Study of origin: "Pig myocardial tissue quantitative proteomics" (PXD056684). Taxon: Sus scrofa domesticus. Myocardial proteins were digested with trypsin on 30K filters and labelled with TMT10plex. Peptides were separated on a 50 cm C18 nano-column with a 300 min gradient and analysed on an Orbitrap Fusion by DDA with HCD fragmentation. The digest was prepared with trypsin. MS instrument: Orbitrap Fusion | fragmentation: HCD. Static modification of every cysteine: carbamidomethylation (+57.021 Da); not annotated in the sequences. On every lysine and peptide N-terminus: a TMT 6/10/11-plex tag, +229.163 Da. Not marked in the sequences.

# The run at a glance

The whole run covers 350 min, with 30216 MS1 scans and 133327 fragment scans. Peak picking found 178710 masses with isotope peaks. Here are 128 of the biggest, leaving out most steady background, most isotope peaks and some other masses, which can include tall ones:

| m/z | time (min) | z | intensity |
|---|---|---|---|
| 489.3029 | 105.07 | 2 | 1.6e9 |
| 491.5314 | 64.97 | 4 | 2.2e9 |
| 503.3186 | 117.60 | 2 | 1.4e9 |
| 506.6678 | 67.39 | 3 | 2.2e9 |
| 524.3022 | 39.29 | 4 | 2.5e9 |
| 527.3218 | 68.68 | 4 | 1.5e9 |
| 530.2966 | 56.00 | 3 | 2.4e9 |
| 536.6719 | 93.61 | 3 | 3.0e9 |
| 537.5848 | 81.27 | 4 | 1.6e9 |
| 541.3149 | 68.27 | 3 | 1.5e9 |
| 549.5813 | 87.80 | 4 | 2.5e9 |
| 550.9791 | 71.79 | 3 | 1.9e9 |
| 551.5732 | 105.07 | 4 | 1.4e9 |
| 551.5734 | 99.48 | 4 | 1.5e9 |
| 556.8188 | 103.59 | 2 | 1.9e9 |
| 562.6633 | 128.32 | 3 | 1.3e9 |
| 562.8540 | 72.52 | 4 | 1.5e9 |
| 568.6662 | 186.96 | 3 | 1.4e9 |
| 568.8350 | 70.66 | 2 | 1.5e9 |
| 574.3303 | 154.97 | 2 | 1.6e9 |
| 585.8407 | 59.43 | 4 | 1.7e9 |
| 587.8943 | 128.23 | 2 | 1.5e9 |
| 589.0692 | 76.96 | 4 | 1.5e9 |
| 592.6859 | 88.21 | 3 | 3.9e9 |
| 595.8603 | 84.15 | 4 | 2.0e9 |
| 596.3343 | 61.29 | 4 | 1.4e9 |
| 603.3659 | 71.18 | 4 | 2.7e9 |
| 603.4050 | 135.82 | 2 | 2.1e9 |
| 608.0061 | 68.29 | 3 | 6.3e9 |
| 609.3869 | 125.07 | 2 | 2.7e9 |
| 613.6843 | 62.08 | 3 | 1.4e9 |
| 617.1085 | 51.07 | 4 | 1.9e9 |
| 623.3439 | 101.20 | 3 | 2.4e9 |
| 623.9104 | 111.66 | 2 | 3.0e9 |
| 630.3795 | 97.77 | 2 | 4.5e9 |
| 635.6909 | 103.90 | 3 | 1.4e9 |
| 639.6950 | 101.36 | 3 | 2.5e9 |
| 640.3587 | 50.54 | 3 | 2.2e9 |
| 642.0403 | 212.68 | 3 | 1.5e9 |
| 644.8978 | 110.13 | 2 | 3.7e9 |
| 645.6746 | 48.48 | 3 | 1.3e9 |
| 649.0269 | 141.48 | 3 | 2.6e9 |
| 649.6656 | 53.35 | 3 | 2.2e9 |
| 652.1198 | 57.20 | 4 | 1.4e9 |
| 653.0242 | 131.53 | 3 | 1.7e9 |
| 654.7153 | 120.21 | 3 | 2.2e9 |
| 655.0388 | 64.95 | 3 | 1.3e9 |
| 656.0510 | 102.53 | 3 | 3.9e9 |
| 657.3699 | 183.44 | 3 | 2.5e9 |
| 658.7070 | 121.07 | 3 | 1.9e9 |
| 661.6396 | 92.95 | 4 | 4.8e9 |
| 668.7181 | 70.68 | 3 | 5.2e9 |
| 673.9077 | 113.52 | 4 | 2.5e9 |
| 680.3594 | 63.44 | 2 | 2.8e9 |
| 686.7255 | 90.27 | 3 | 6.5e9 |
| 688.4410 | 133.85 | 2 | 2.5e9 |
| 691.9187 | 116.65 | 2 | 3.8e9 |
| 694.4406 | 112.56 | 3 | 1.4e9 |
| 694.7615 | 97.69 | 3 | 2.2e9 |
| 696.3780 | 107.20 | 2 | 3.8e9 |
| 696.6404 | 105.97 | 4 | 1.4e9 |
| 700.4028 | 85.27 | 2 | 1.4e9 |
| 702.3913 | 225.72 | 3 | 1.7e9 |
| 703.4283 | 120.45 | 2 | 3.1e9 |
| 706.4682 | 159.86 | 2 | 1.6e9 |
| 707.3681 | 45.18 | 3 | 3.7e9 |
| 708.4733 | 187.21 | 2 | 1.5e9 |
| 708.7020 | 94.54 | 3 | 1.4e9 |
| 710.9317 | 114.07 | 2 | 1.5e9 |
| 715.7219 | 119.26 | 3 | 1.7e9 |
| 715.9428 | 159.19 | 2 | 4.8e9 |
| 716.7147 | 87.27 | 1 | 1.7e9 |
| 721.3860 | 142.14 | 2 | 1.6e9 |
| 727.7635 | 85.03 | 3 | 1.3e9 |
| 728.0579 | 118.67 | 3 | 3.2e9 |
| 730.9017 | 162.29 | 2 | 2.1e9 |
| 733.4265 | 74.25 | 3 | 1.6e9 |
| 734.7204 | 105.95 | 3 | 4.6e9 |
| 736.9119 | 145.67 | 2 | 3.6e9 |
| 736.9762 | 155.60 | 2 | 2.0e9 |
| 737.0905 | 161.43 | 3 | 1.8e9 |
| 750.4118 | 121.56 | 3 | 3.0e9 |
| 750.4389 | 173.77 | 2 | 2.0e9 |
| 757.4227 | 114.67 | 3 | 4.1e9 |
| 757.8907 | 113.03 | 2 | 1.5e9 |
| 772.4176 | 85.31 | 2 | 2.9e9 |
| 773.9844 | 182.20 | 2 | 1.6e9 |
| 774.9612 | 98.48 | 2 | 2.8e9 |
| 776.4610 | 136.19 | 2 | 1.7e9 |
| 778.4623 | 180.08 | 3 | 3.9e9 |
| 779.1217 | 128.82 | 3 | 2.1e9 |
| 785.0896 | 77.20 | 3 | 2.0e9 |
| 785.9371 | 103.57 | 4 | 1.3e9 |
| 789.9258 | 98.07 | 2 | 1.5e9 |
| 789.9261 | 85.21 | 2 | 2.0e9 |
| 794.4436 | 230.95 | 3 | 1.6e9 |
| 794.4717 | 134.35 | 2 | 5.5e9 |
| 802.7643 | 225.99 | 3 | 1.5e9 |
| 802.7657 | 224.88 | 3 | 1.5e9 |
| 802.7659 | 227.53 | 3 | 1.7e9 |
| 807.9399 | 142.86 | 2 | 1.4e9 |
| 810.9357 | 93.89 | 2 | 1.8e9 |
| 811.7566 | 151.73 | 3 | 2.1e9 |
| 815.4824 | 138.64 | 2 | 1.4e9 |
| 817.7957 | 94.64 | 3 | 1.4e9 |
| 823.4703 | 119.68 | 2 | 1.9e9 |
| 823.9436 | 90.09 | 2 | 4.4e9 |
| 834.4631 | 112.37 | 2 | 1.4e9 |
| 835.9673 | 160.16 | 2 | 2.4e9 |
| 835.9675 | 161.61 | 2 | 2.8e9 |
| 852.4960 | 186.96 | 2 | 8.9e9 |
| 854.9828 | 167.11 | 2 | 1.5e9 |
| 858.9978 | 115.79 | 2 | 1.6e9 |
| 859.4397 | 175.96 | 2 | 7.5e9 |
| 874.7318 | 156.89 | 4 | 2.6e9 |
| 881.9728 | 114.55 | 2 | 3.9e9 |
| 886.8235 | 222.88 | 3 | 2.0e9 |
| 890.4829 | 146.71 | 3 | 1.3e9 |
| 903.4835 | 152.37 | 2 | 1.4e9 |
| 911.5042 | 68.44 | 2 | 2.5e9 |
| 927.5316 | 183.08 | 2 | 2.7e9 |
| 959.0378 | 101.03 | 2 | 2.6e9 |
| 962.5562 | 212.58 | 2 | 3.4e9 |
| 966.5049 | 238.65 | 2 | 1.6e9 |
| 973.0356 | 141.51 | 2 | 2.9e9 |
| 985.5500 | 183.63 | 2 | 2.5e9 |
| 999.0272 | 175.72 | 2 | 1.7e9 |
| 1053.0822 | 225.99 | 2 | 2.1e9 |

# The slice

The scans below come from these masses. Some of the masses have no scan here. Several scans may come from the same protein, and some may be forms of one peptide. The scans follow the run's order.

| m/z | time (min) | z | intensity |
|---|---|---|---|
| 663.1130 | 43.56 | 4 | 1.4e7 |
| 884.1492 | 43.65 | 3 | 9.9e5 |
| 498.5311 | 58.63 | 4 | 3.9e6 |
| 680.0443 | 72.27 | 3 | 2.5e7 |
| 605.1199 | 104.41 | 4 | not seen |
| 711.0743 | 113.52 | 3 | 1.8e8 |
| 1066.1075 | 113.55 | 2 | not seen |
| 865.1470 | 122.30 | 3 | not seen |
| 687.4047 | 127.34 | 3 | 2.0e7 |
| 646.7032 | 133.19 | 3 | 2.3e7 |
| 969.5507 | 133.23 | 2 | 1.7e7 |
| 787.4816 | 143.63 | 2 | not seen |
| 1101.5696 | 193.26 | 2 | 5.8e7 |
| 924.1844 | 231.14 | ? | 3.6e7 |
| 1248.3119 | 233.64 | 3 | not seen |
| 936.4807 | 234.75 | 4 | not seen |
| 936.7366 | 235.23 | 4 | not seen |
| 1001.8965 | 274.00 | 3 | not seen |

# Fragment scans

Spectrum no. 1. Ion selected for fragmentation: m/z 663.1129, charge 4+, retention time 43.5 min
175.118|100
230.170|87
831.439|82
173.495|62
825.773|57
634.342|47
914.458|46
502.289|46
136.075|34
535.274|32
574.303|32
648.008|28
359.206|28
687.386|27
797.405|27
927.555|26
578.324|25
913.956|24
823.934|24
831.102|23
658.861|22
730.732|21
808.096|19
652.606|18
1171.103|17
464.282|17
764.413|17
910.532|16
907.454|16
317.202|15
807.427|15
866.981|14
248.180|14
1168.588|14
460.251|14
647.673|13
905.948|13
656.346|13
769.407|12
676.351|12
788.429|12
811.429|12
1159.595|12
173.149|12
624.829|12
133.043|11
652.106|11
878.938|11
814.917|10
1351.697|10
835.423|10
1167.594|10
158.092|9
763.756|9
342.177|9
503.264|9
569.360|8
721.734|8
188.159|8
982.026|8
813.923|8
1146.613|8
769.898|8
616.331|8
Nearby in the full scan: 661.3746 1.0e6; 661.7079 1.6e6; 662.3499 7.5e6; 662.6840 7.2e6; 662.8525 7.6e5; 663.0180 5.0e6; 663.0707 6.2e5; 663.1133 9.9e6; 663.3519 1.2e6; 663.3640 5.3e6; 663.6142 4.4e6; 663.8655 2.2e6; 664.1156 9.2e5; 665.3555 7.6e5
Peak identities:
y1	175.118
y4	460.251
y7^2+	502.289
y12^2+	866.981
y12^3+	578.324
y14^2+	982.026
y18^3+	764.413
b3	503.264
b4	574.303
b5	687.386
b6	788.429
b12^2+	823.934
b15^3+	730.732
b16^3+	763.756
b18^3+	825.773
y1-17	158.092
p-17^4+	658.861
intact tag	230.170
Candidate: EGSALTEGAKEDKGEVADR, very high, 99%
From: Protein 4.1 (A0A4X1VLH0)

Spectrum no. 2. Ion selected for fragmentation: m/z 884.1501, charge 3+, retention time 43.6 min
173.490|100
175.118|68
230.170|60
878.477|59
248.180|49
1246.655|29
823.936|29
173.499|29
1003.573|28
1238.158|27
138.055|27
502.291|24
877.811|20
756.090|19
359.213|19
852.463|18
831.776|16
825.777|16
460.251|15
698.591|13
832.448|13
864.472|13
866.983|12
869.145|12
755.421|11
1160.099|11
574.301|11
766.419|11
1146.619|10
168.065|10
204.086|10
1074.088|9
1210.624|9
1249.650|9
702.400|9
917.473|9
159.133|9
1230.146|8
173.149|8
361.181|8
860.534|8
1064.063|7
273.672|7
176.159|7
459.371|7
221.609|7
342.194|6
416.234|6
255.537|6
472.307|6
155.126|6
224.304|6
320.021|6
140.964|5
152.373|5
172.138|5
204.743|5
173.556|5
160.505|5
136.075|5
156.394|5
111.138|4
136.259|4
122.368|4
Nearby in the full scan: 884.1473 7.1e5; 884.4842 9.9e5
Peak identities:
y1	175.118
y3	361.181
y4	460.251
y7	1003.573
y7^2+	502.291
y12^2+	866.983
y16^2+	1074.088
b1	359.213
b2	416.234
b4	574.301
b7	917.473
b11^2+	766.419
b12^2+	823.936
b18^2+	1238.158
p-18^3+	877.811
intact tag	230.170
Candidate: EGSALTEGAKEDKGEVADR isolated at M+1, very high, 99%
From: Protein 4.1 (A0A4X1VLH0)

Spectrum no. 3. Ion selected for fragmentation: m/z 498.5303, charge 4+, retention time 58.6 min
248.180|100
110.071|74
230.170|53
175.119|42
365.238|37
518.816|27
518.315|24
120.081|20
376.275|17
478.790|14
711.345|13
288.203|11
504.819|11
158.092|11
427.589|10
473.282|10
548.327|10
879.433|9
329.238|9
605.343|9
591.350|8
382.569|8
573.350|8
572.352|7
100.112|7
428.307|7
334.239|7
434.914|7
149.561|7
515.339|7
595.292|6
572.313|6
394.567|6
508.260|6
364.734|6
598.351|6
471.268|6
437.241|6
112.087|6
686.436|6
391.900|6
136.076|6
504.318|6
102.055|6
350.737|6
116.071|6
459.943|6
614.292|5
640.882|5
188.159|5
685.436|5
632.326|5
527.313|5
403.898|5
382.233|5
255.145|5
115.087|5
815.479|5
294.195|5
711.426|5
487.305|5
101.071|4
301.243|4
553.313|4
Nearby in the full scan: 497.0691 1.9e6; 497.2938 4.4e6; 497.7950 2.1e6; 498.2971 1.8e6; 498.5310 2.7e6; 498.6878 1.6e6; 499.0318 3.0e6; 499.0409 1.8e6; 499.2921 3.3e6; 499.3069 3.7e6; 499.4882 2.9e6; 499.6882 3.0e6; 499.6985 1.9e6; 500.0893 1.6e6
Peak identities:
y1	175.119
y4	614.292
y5	711.345
y7	879.433
y10^2+	632.326
b5^2+	364.734
b7^2+	478.790
b10^2+	640.882
b10^3+	427.589
b11^3+	459.943
y1-17	158.092
b3-17	527.313
b4-17	598.351
b5-17	711.426
b8-17^2+	548.327
imm E	102.055
imm R-17	112.087
imm F	120.081
imm Y	136.076
intact tag	230.170
Candidate: RASALIDRPAPYFER, high, 90%
From: Protein 4.1 (A0A4X1VLH0)

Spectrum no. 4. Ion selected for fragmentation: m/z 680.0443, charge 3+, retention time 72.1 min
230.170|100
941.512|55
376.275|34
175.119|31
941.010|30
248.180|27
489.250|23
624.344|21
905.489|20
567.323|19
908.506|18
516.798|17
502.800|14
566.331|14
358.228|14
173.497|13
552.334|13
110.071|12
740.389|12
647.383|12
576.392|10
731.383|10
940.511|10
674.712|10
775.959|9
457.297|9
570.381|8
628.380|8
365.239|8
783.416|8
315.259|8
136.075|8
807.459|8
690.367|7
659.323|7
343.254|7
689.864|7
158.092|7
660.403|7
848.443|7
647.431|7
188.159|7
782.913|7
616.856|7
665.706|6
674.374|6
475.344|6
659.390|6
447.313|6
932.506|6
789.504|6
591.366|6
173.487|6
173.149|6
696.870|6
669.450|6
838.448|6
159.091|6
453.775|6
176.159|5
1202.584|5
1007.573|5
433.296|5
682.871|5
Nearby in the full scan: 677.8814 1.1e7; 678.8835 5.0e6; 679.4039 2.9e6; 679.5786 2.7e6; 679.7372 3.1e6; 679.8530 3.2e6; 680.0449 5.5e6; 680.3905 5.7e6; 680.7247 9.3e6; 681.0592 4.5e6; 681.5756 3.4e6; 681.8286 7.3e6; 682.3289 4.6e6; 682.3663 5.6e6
Peak identities:
y1	175.119
y6	660.403
y8	905.489
y13^2+	848.443
b1	343.254
b6^2+	567.323
b7^2+	624.344
b8^2+	689.864
b9^2+	740.389
b13^2+	932.506
y1-17	158.092
b9-18^2+	731.383
b11-18^2+	838.448
a1	315.259
p-17^3+	674.374
intact tag	230.170
p-17^3+ isotope	674.712
b8^2+ isotope	690.367
Candidate: IKGCTDNMTLTVAR, high, 90%
From: PDZ and LIM domain 1 (PDLIM1, A0A8D1IC98)
Probable second peptide in the scan: GSDKWVTCATVK (3+), giving y1 376.275, y2 475.344, b3 489.250, y3 576.392, y4 647.431, y5 807.459, y6 908.506, y7 1007.573

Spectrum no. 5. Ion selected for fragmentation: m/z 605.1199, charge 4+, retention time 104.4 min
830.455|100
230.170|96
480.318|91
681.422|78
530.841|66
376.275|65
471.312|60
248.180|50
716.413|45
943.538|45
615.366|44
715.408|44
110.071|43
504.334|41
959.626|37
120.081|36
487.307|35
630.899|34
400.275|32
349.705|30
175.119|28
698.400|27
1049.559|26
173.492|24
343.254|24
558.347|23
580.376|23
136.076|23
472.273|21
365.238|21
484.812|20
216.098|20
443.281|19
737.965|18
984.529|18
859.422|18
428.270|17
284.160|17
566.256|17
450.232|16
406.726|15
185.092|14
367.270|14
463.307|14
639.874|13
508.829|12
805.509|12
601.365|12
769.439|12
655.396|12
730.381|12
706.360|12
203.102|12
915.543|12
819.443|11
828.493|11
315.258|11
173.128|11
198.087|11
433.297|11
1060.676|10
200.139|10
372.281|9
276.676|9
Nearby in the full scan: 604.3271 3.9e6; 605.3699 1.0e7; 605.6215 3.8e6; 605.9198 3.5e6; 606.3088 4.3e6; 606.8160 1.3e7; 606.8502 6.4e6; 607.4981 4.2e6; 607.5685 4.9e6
Peak identities:
y1	376.275
y2^2+	367.270
y4	959.626
y4^2+	480.318
y5	1060.676
y5^2+	530.841
y6^2+	580.376
y7^2+	630.899
y8^2+	681.422
y9^2+	737.965
b2	400.275
b3	487.307
b4	615.366
b5	716.413
b6	830.455
b7	943.538
y4-18^2+	471.312
b5-18	698.400
a2	372.281
a7	915.543
TT-18 internal	185.092
SQ-18 internal	198.087
TT internal	203.102
SQ internal	216.098
intact tag	230.170
Candidate: GISQTNLITTVTPEKK, very high, 99%
From: Protein 4.1 (A0A4X1VLH0)

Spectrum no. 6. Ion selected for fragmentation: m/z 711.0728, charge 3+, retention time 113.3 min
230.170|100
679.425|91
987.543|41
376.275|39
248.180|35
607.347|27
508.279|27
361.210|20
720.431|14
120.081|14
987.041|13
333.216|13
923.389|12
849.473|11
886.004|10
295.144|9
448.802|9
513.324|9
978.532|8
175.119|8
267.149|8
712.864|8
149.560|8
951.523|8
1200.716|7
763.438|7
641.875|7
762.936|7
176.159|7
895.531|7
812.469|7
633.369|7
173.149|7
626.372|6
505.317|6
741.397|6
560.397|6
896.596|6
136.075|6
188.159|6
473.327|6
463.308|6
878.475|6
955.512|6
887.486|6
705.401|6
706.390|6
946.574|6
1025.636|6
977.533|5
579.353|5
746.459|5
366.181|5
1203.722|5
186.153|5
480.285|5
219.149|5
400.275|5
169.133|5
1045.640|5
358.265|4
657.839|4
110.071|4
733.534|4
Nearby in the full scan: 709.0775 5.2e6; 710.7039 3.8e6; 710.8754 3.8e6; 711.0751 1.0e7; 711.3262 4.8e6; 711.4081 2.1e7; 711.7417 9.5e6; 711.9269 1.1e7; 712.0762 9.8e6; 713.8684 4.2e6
Peak identities:
y1	376.275
y2	733.534
y3	896.596
y3^2+	448.802
y4	1025.636
y4^2+	513.324
b6	977.533
b10^2+	878.475
y1-18	358.265
p-17^3+	705.401
imm Y	136.075
intact tag	230.170
Candidate: TLIPCYEEYKK, high, 90%
From: Integrin subunit alpha 9 (A0A8D1JHP4)

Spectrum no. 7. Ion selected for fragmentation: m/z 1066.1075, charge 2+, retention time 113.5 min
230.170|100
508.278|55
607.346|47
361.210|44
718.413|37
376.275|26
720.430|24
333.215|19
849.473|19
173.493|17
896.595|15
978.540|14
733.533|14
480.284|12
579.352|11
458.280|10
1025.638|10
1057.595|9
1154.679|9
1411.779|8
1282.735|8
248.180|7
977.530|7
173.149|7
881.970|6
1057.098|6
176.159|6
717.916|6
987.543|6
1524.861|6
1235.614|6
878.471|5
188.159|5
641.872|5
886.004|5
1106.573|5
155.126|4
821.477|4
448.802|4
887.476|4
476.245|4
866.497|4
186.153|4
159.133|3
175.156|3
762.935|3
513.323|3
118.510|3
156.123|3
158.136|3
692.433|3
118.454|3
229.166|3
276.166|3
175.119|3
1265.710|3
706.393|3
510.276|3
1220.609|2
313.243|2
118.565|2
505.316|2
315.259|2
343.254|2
The same neutral mass as scan 6, in a different charge state and at about the same time. The peaks in common include scan 6's b6, b10^2+, y1, y2, y3 and y4.
Peak identities:
y1	376.275
y2	733.533
y3	896.595
y4	1025.638
y5	1154.679
b6	977.530
b7	1106.573
b8	1235.614
b10^2+	878.471
p-18^2+	1057.098
p-17^2+	1057.595
intact tag	230.170
Candidate: TLIPCYEEYKK, very high, 98%
From: Integrin subunit alpha 9 (A0A8D1JHP4)

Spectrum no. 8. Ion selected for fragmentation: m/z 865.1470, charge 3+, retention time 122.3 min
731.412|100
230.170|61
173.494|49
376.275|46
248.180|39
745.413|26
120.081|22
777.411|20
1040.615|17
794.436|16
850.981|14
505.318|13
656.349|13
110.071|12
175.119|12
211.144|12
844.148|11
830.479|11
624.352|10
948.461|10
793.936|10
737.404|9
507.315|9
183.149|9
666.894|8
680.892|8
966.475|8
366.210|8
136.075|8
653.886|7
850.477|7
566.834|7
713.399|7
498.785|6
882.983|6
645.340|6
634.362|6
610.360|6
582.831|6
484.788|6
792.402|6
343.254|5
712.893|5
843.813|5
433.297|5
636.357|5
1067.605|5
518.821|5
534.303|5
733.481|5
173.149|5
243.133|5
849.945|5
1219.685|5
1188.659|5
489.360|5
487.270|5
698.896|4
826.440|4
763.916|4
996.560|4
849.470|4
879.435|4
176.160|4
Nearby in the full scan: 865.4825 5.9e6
Peak identities:
y1	376.275
y2	505.318
y3	634.362
y4	731.412
y4^2+	366.210
y5	830.479
y7	1040.615
y11^2+	763.916
b1	343.254
b7	996.560
b7^2+	498.785
b8	1067.605
b8^2+	534.303
b9^2+	582.831
b10^2+	656.349
b11^2+	712.893
b12^2+	777.411
y4-18	713.399
p-64^3+	843.813
intact tag	230.170
p-64^3+ isotope	844.148
Candidate: LAARPEEAPM(+15.99)IEPLVPEEK, very high, 99%
From: a variant or close relative of Protein 4.1 (A0A4X1VLH0)

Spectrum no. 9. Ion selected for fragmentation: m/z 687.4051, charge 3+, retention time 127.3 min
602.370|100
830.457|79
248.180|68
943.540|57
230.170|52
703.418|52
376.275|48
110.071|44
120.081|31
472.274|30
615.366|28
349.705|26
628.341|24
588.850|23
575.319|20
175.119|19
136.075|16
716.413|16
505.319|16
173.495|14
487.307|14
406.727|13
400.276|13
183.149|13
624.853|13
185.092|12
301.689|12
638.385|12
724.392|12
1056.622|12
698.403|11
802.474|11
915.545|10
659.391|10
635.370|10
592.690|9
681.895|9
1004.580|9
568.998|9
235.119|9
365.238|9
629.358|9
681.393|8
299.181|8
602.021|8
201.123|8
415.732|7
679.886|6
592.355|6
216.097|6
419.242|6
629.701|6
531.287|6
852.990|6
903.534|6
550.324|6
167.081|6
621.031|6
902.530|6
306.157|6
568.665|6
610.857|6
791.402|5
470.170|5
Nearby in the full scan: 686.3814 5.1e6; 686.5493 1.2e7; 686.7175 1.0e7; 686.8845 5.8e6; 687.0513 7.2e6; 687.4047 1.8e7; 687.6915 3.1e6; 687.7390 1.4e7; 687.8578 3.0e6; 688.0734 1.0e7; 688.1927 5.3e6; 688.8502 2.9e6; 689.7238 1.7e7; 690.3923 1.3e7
Against scan 5, this peptide measures about 357.26 Da lighter. The peaks in common include that scan's b2, b3, b4, b5, b6, b7 and y1. Moved by the same mass, divided by the ion's charge: that scan's y4 to 602.370 (y3 here), y4^2+ to 301.689 (y3^2+ here), y5 to 703.418 (y4 here).
Peak identities:
y1	376.275
y2	505.319
y3	602.370
y3^2+	301.689
y4	703.418
y6	903.534
y7	1004.580
b2	400.276
b3	487.307
b4	615.366
b5	716.413
b6	830.457
b7	943.540
b8	1056.622
b5-18	698.403
a7	915.545
IS internal	201.123
SQ internal	216.097
intact tag	230.170
Candidate: GISQTNLITTVTPEK, very high, 99%
From: Protein 4.1 (A0A4X1VLH0)

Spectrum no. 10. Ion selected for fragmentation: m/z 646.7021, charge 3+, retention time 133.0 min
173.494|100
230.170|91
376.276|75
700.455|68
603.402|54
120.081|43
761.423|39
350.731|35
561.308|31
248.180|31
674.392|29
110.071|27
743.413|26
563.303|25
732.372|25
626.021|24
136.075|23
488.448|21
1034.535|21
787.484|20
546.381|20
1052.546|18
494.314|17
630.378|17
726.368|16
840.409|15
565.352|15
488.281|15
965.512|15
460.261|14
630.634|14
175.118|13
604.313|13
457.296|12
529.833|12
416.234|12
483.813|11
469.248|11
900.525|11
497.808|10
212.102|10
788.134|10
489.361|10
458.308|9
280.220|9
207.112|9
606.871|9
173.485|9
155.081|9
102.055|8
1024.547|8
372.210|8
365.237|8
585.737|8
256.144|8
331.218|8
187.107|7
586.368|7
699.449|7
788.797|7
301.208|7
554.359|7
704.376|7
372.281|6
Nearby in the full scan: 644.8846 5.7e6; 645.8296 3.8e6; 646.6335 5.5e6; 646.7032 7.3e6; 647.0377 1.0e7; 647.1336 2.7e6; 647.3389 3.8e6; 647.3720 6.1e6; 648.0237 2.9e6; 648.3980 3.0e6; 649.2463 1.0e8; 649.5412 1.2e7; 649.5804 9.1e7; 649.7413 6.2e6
Peak identities:
y1	376.276
y2	489.361
y3	546.381
y4	603.402
y5	700.455
y5^2+	350.731
y6	787.484
b1	331.218
b2	460.261
b3	561.308
b4	674.392
b5	761.423
b7	965.512
b8	1052.546
b5-18	743.413
b8-18	1034.535
a8	1024.547
PG internal	155.081
SV internal	187.107
PGG internal	212.102
imm E	102.055
imm F	120.081
intact tag	230.170
Candidate: TETISFGSVSPGGIK, very high, 99%
From: Protein 4.1 (A0A4X1VLH0)

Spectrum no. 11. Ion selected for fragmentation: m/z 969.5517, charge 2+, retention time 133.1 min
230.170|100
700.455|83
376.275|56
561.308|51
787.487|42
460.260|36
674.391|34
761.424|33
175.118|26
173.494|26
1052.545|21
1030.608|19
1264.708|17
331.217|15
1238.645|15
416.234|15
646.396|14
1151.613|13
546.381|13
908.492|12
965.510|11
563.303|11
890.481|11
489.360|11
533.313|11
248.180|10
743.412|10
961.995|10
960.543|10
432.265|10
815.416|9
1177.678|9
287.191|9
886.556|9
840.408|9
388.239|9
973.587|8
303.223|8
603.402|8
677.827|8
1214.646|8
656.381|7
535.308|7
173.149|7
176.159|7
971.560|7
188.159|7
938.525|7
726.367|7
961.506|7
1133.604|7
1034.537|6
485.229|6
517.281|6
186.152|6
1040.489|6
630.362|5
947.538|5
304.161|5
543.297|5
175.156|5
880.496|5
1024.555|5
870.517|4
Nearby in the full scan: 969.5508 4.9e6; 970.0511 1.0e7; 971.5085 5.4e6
The same neutral mass as scan 10, at another charge and at about the same time. The peaks in common include that scan's b7, b8, y1, y2, y3, y4, y5 and y6.
Peak identities:
y1	376.275
y2	489.360
y3	546.381
y4	603.402
y5	700.455
y6	787.487
y7	886.556
y8	973.587
y9	1030.608
y10	1177.678
y11	1264.708
b1	331.217
b2	460.260
b3	561.308
b4	674.391
b5	761.424
b6	908.492
b7	965.510
b8	1052.545
b9	1151.613
b10	1238.645
b3-18	543.297
b4-18	656.381
b5-18	743.412
b6-18	890.481
b8-18	1034.537
b9-18	1133.604
a1	303.223
a2	432.265
a3	533.313
a4	646.396
a6	880.496
a8	1024.555
p-18^2+	960.543
intact tag	230.170
Candidate: TETISFGSVSPGGIK, very high, 99%
From: Protein 4.1 (A0A4X1VLH0)
Probable second peptide in the scan: GEFYNEASNLQVAIR (2+), giving y1 175.118, b2 416.234, b3 563.303, b4 726.367, b5 840.408, y9 971.560, b7 1040.489, y11 1214.646

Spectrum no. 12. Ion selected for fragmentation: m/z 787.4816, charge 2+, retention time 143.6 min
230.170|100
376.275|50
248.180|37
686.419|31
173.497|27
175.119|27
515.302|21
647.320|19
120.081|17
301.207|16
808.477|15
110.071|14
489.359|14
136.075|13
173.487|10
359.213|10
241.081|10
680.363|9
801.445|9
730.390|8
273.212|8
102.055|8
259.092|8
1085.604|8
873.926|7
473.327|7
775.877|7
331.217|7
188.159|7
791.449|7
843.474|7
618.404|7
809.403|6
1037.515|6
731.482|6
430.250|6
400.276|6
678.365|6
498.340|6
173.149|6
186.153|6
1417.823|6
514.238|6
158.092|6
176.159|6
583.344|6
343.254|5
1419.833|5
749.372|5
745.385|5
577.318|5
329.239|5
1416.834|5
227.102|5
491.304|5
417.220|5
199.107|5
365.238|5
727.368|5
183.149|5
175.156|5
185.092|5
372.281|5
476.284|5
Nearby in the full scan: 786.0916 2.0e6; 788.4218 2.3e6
Peak identities:
y1	376.275
y2	489.359
y3	618.404
y4	731.482
b1	301.207
b2	400.276
b3	515.302
b5	730.390
b6	843.474
b8	1085.604
a1	273.212
a2	372.281
imm E	102.055
intact tag	230.170
Candidate: AVDQSLLELK, very high, 99%
From: Lysophosphatidic acid phosphatase type 6 (ACP6, A0A8D0UXD9)

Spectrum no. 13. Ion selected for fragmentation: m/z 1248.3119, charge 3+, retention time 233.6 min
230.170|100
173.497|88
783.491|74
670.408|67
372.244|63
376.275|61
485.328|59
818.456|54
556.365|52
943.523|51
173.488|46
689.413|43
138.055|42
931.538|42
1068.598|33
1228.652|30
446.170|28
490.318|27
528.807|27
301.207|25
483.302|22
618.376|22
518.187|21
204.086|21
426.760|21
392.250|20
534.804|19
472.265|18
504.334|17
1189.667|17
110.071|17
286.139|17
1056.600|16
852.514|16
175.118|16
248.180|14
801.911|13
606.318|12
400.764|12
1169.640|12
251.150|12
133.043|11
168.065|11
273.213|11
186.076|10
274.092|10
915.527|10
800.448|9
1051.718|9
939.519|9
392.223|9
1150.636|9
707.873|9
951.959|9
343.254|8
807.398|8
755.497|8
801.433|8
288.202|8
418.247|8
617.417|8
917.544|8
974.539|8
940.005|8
Peak identities:
y1	376.275
y2	490.318
y3	618.376
y4	689.413
y5	818.456
y6	931.538
y7	1068.598
y7^2+	534.804
y8	1169.640
y10^2+	707.873
y12^2+	801.911
y15^2+	951.959
b1	301.207
b2	372.244
b3	485.328
b4	556.365
b5	670.408
b6	783.491
b7	943.523
b8	1056.600
b10	1228.652
y5-18	800.448
y5-17	801.433
a1	273.213
a6	755.497
a7	915.527
HL internal	251.150
IGD internal	286.139
CIGD internal	446.170
imm H	110.071
imm C(cam)	133.043
intact tag	230.170
Candidate: AAIANLCIGDVITAIDGENTSNMTHLEAQNK, very high, 99%
From: PDZ and LIM domain 1 (PDLIM1, A0A8D1IC98)

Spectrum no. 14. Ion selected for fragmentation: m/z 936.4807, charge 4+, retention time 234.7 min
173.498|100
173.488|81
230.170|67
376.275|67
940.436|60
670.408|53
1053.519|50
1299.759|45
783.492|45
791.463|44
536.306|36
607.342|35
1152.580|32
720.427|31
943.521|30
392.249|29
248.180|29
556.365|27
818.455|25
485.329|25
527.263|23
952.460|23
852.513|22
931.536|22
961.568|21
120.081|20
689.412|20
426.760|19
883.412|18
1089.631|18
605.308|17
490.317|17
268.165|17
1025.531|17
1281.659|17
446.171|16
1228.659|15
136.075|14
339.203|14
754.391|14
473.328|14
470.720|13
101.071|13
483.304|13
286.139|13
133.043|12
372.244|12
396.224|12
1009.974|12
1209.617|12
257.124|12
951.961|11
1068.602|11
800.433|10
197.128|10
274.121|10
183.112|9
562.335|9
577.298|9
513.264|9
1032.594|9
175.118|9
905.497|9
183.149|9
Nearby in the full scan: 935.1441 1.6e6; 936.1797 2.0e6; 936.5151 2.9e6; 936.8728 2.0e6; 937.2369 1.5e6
The same neutral mass as scan 13, in a different charge state. Recurring here: that scan's b10, y1, y2, y4, y5, y6, y7 and y15^2+.
Peak identities:
y1	376.275
y2	490.317
y4	689.412
y5	818.455
y6	931.536
y7	1068.602
y15^2+	951.961
b2	372.244
b3	485.329
b4	556.365
b5	670.408
b6	783.492
b7	943.521
b10	1228.659
IGD internal	286.139
CIGD internal	446.171
imm Q	101.071
imm C(cam)	133.043
intact tag	230.170
y15^2+ isotope	952.460
Candidate: AAIANLCIGDVITAIDGENTSNMTHLEAQNK, high, 90%
From: PDZ and LIM domain 1 (PDLIM1, A0A8D1IC98)

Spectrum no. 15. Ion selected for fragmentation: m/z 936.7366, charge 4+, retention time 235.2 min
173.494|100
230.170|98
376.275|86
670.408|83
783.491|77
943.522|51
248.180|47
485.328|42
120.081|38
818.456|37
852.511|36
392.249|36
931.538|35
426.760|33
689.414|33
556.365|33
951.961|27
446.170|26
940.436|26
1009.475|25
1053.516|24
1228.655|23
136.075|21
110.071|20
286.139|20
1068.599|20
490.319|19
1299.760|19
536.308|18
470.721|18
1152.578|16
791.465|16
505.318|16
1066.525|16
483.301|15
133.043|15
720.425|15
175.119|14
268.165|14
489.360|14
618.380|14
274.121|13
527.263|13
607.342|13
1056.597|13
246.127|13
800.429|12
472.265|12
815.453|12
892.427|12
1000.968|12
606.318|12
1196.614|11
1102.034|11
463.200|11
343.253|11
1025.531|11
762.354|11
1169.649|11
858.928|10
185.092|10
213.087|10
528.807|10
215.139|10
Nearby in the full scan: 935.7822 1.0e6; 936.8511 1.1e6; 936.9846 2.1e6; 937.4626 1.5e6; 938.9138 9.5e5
Peak identities:
y1	376.275
y2	490.319
y3	618.380
y4	689.414
y5	818.456
y6	931.538
y7	1068.599
y8	1169.649
y13^2+	858.928
y15^2+	951.961
y16^2+	1009.475
b3	485.328
b4	556.365
b5	670.408
b6	783.491
b7	943.522
b8	1056.597
b10	1228.655
y16-17^2+	1000.968
IT internal	215.139
LC-28 internal	246.127
LC internal	274.121
IGD internal	286.139
CIGD internal	446.170
imm H	110.071
imm C(cam)	133.043
intact tag	230.170
Candidate: AAIANLCIGDVITAIDGENTSNMTHLEAQNK isolated at M+1, very high, 99%
From: PDZ and LIM domain 1 (PDLIM1, A0A8D1IC98)

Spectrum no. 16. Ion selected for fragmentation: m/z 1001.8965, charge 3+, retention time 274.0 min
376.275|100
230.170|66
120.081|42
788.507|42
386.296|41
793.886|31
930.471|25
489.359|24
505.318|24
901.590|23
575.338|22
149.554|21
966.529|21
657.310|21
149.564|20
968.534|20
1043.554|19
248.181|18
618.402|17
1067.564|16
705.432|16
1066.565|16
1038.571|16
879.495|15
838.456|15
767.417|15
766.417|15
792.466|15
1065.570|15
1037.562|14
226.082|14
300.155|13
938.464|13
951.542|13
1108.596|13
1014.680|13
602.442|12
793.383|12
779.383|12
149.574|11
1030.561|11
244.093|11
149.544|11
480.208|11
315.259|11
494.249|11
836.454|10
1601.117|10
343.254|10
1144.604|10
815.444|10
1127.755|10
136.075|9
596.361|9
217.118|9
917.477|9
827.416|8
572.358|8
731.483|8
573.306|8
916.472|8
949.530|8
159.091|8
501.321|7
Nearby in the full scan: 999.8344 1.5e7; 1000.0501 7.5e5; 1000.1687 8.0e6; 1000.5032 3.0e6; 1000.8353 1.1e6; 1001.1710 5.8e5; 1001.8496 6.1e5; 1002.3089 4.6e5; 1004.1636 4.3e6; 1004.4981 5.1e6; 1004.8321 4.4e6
Peak identities: no assignments
Candidate: no peptide assigned
Seems to contain ions of: VATAQDDITGDGTTSNVLIIGELLK (3+), giving y1 376.275, y2 489.359, b3 501.321, b4 572.358, y3 602.442, y4 731.483, y5 788.507, b6 815.444, y6 901.590, b7 930.471, y7 1014.680, b8 1043.554, y8 1127.755, b9 1144.604

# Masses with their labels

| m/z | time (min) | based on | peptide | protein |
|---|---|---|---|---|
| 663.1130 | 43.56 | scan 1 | EGSALTEGAKEDKGEVADR | Protein 4.1 (A0A4X1VLH0) |
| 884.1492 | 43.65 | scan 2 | EGSALTEGAKEDKGEVADR isolated at M+1 | Protein 4.1 (A0A4X1VLH0) |
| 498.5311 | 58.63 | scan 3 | RASALIDRPAPYFER | Protein 4.1 (A0A4X1VLH0) |
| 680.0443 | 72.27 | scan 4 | IKGCTDNMTLTVAR | PDLIM1 |
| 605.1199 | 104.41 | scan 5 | GISQTNLITTVTPEKK | Protein 4.1 (A0A4X1VLH0) |
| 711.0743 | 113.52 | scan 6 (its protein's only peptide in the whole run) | TLIPCYEEYKK | Integrin subunit alpha 9 (A0A8D1JHP4) (rests on one peptide) |
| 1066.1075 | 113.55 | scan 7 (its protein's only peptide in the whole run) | TLIPCYEEYKK | Integrin subunit alpha 9 (A0A8D1JHP4) (rests on one peptide) |
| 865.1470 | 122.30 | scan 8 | LAARPEEAPM(+15.99)IEPLVPEEK | a variant or close relative of Protein 4.1 (A0A4X1VLH0) |
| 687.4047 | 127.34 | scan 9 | GISQTNLITTVTPEK | Protein 4.1 (A0A4X1VLH0) |
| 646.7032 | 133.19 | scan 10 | TETISFGSVSPGGIK | Protein 4.1 (A0A4X1VLH0) |
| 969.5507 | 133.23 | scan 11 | TETISFGSVSPGGIK | Protein 4.1 (A0A4X1VLH0) |
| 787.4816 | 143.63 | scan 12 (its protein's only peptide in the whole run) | AVDQSLLELK | ACP6 (rests on one peptide) |
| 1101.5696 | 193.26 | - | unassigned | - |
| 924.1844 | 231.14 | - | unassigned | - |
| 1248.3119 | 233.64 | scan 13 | AAIANLCIGDVITAIDGENTSNMTHLEAQNK | PDLIM1 |
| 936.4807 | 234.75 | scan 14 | AAIANLCIGDVITAIDGENTSNMTHLEAQNK | PDLIM1 |
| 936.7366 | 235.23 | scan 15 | AAIANLCIGDVITAIDGENTSNMTHLEAQNK isolated at M+1 | PDLIM1 |
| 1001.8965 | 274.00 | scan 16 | unassigned | - |

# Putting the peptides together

- Scans 1, 2, 3, 5, 8, 9, 10 and 11: 6 peptides of Protein 4.1 (A0A4X1VLH0) or of its close relatives.
- Scans 4, 13, 14 and 15: 2 peptides of PDZ and LIM domain 1 (PDLIM1, A0A8D1IC98). These scans cover residues 210-254 of its 500 residues.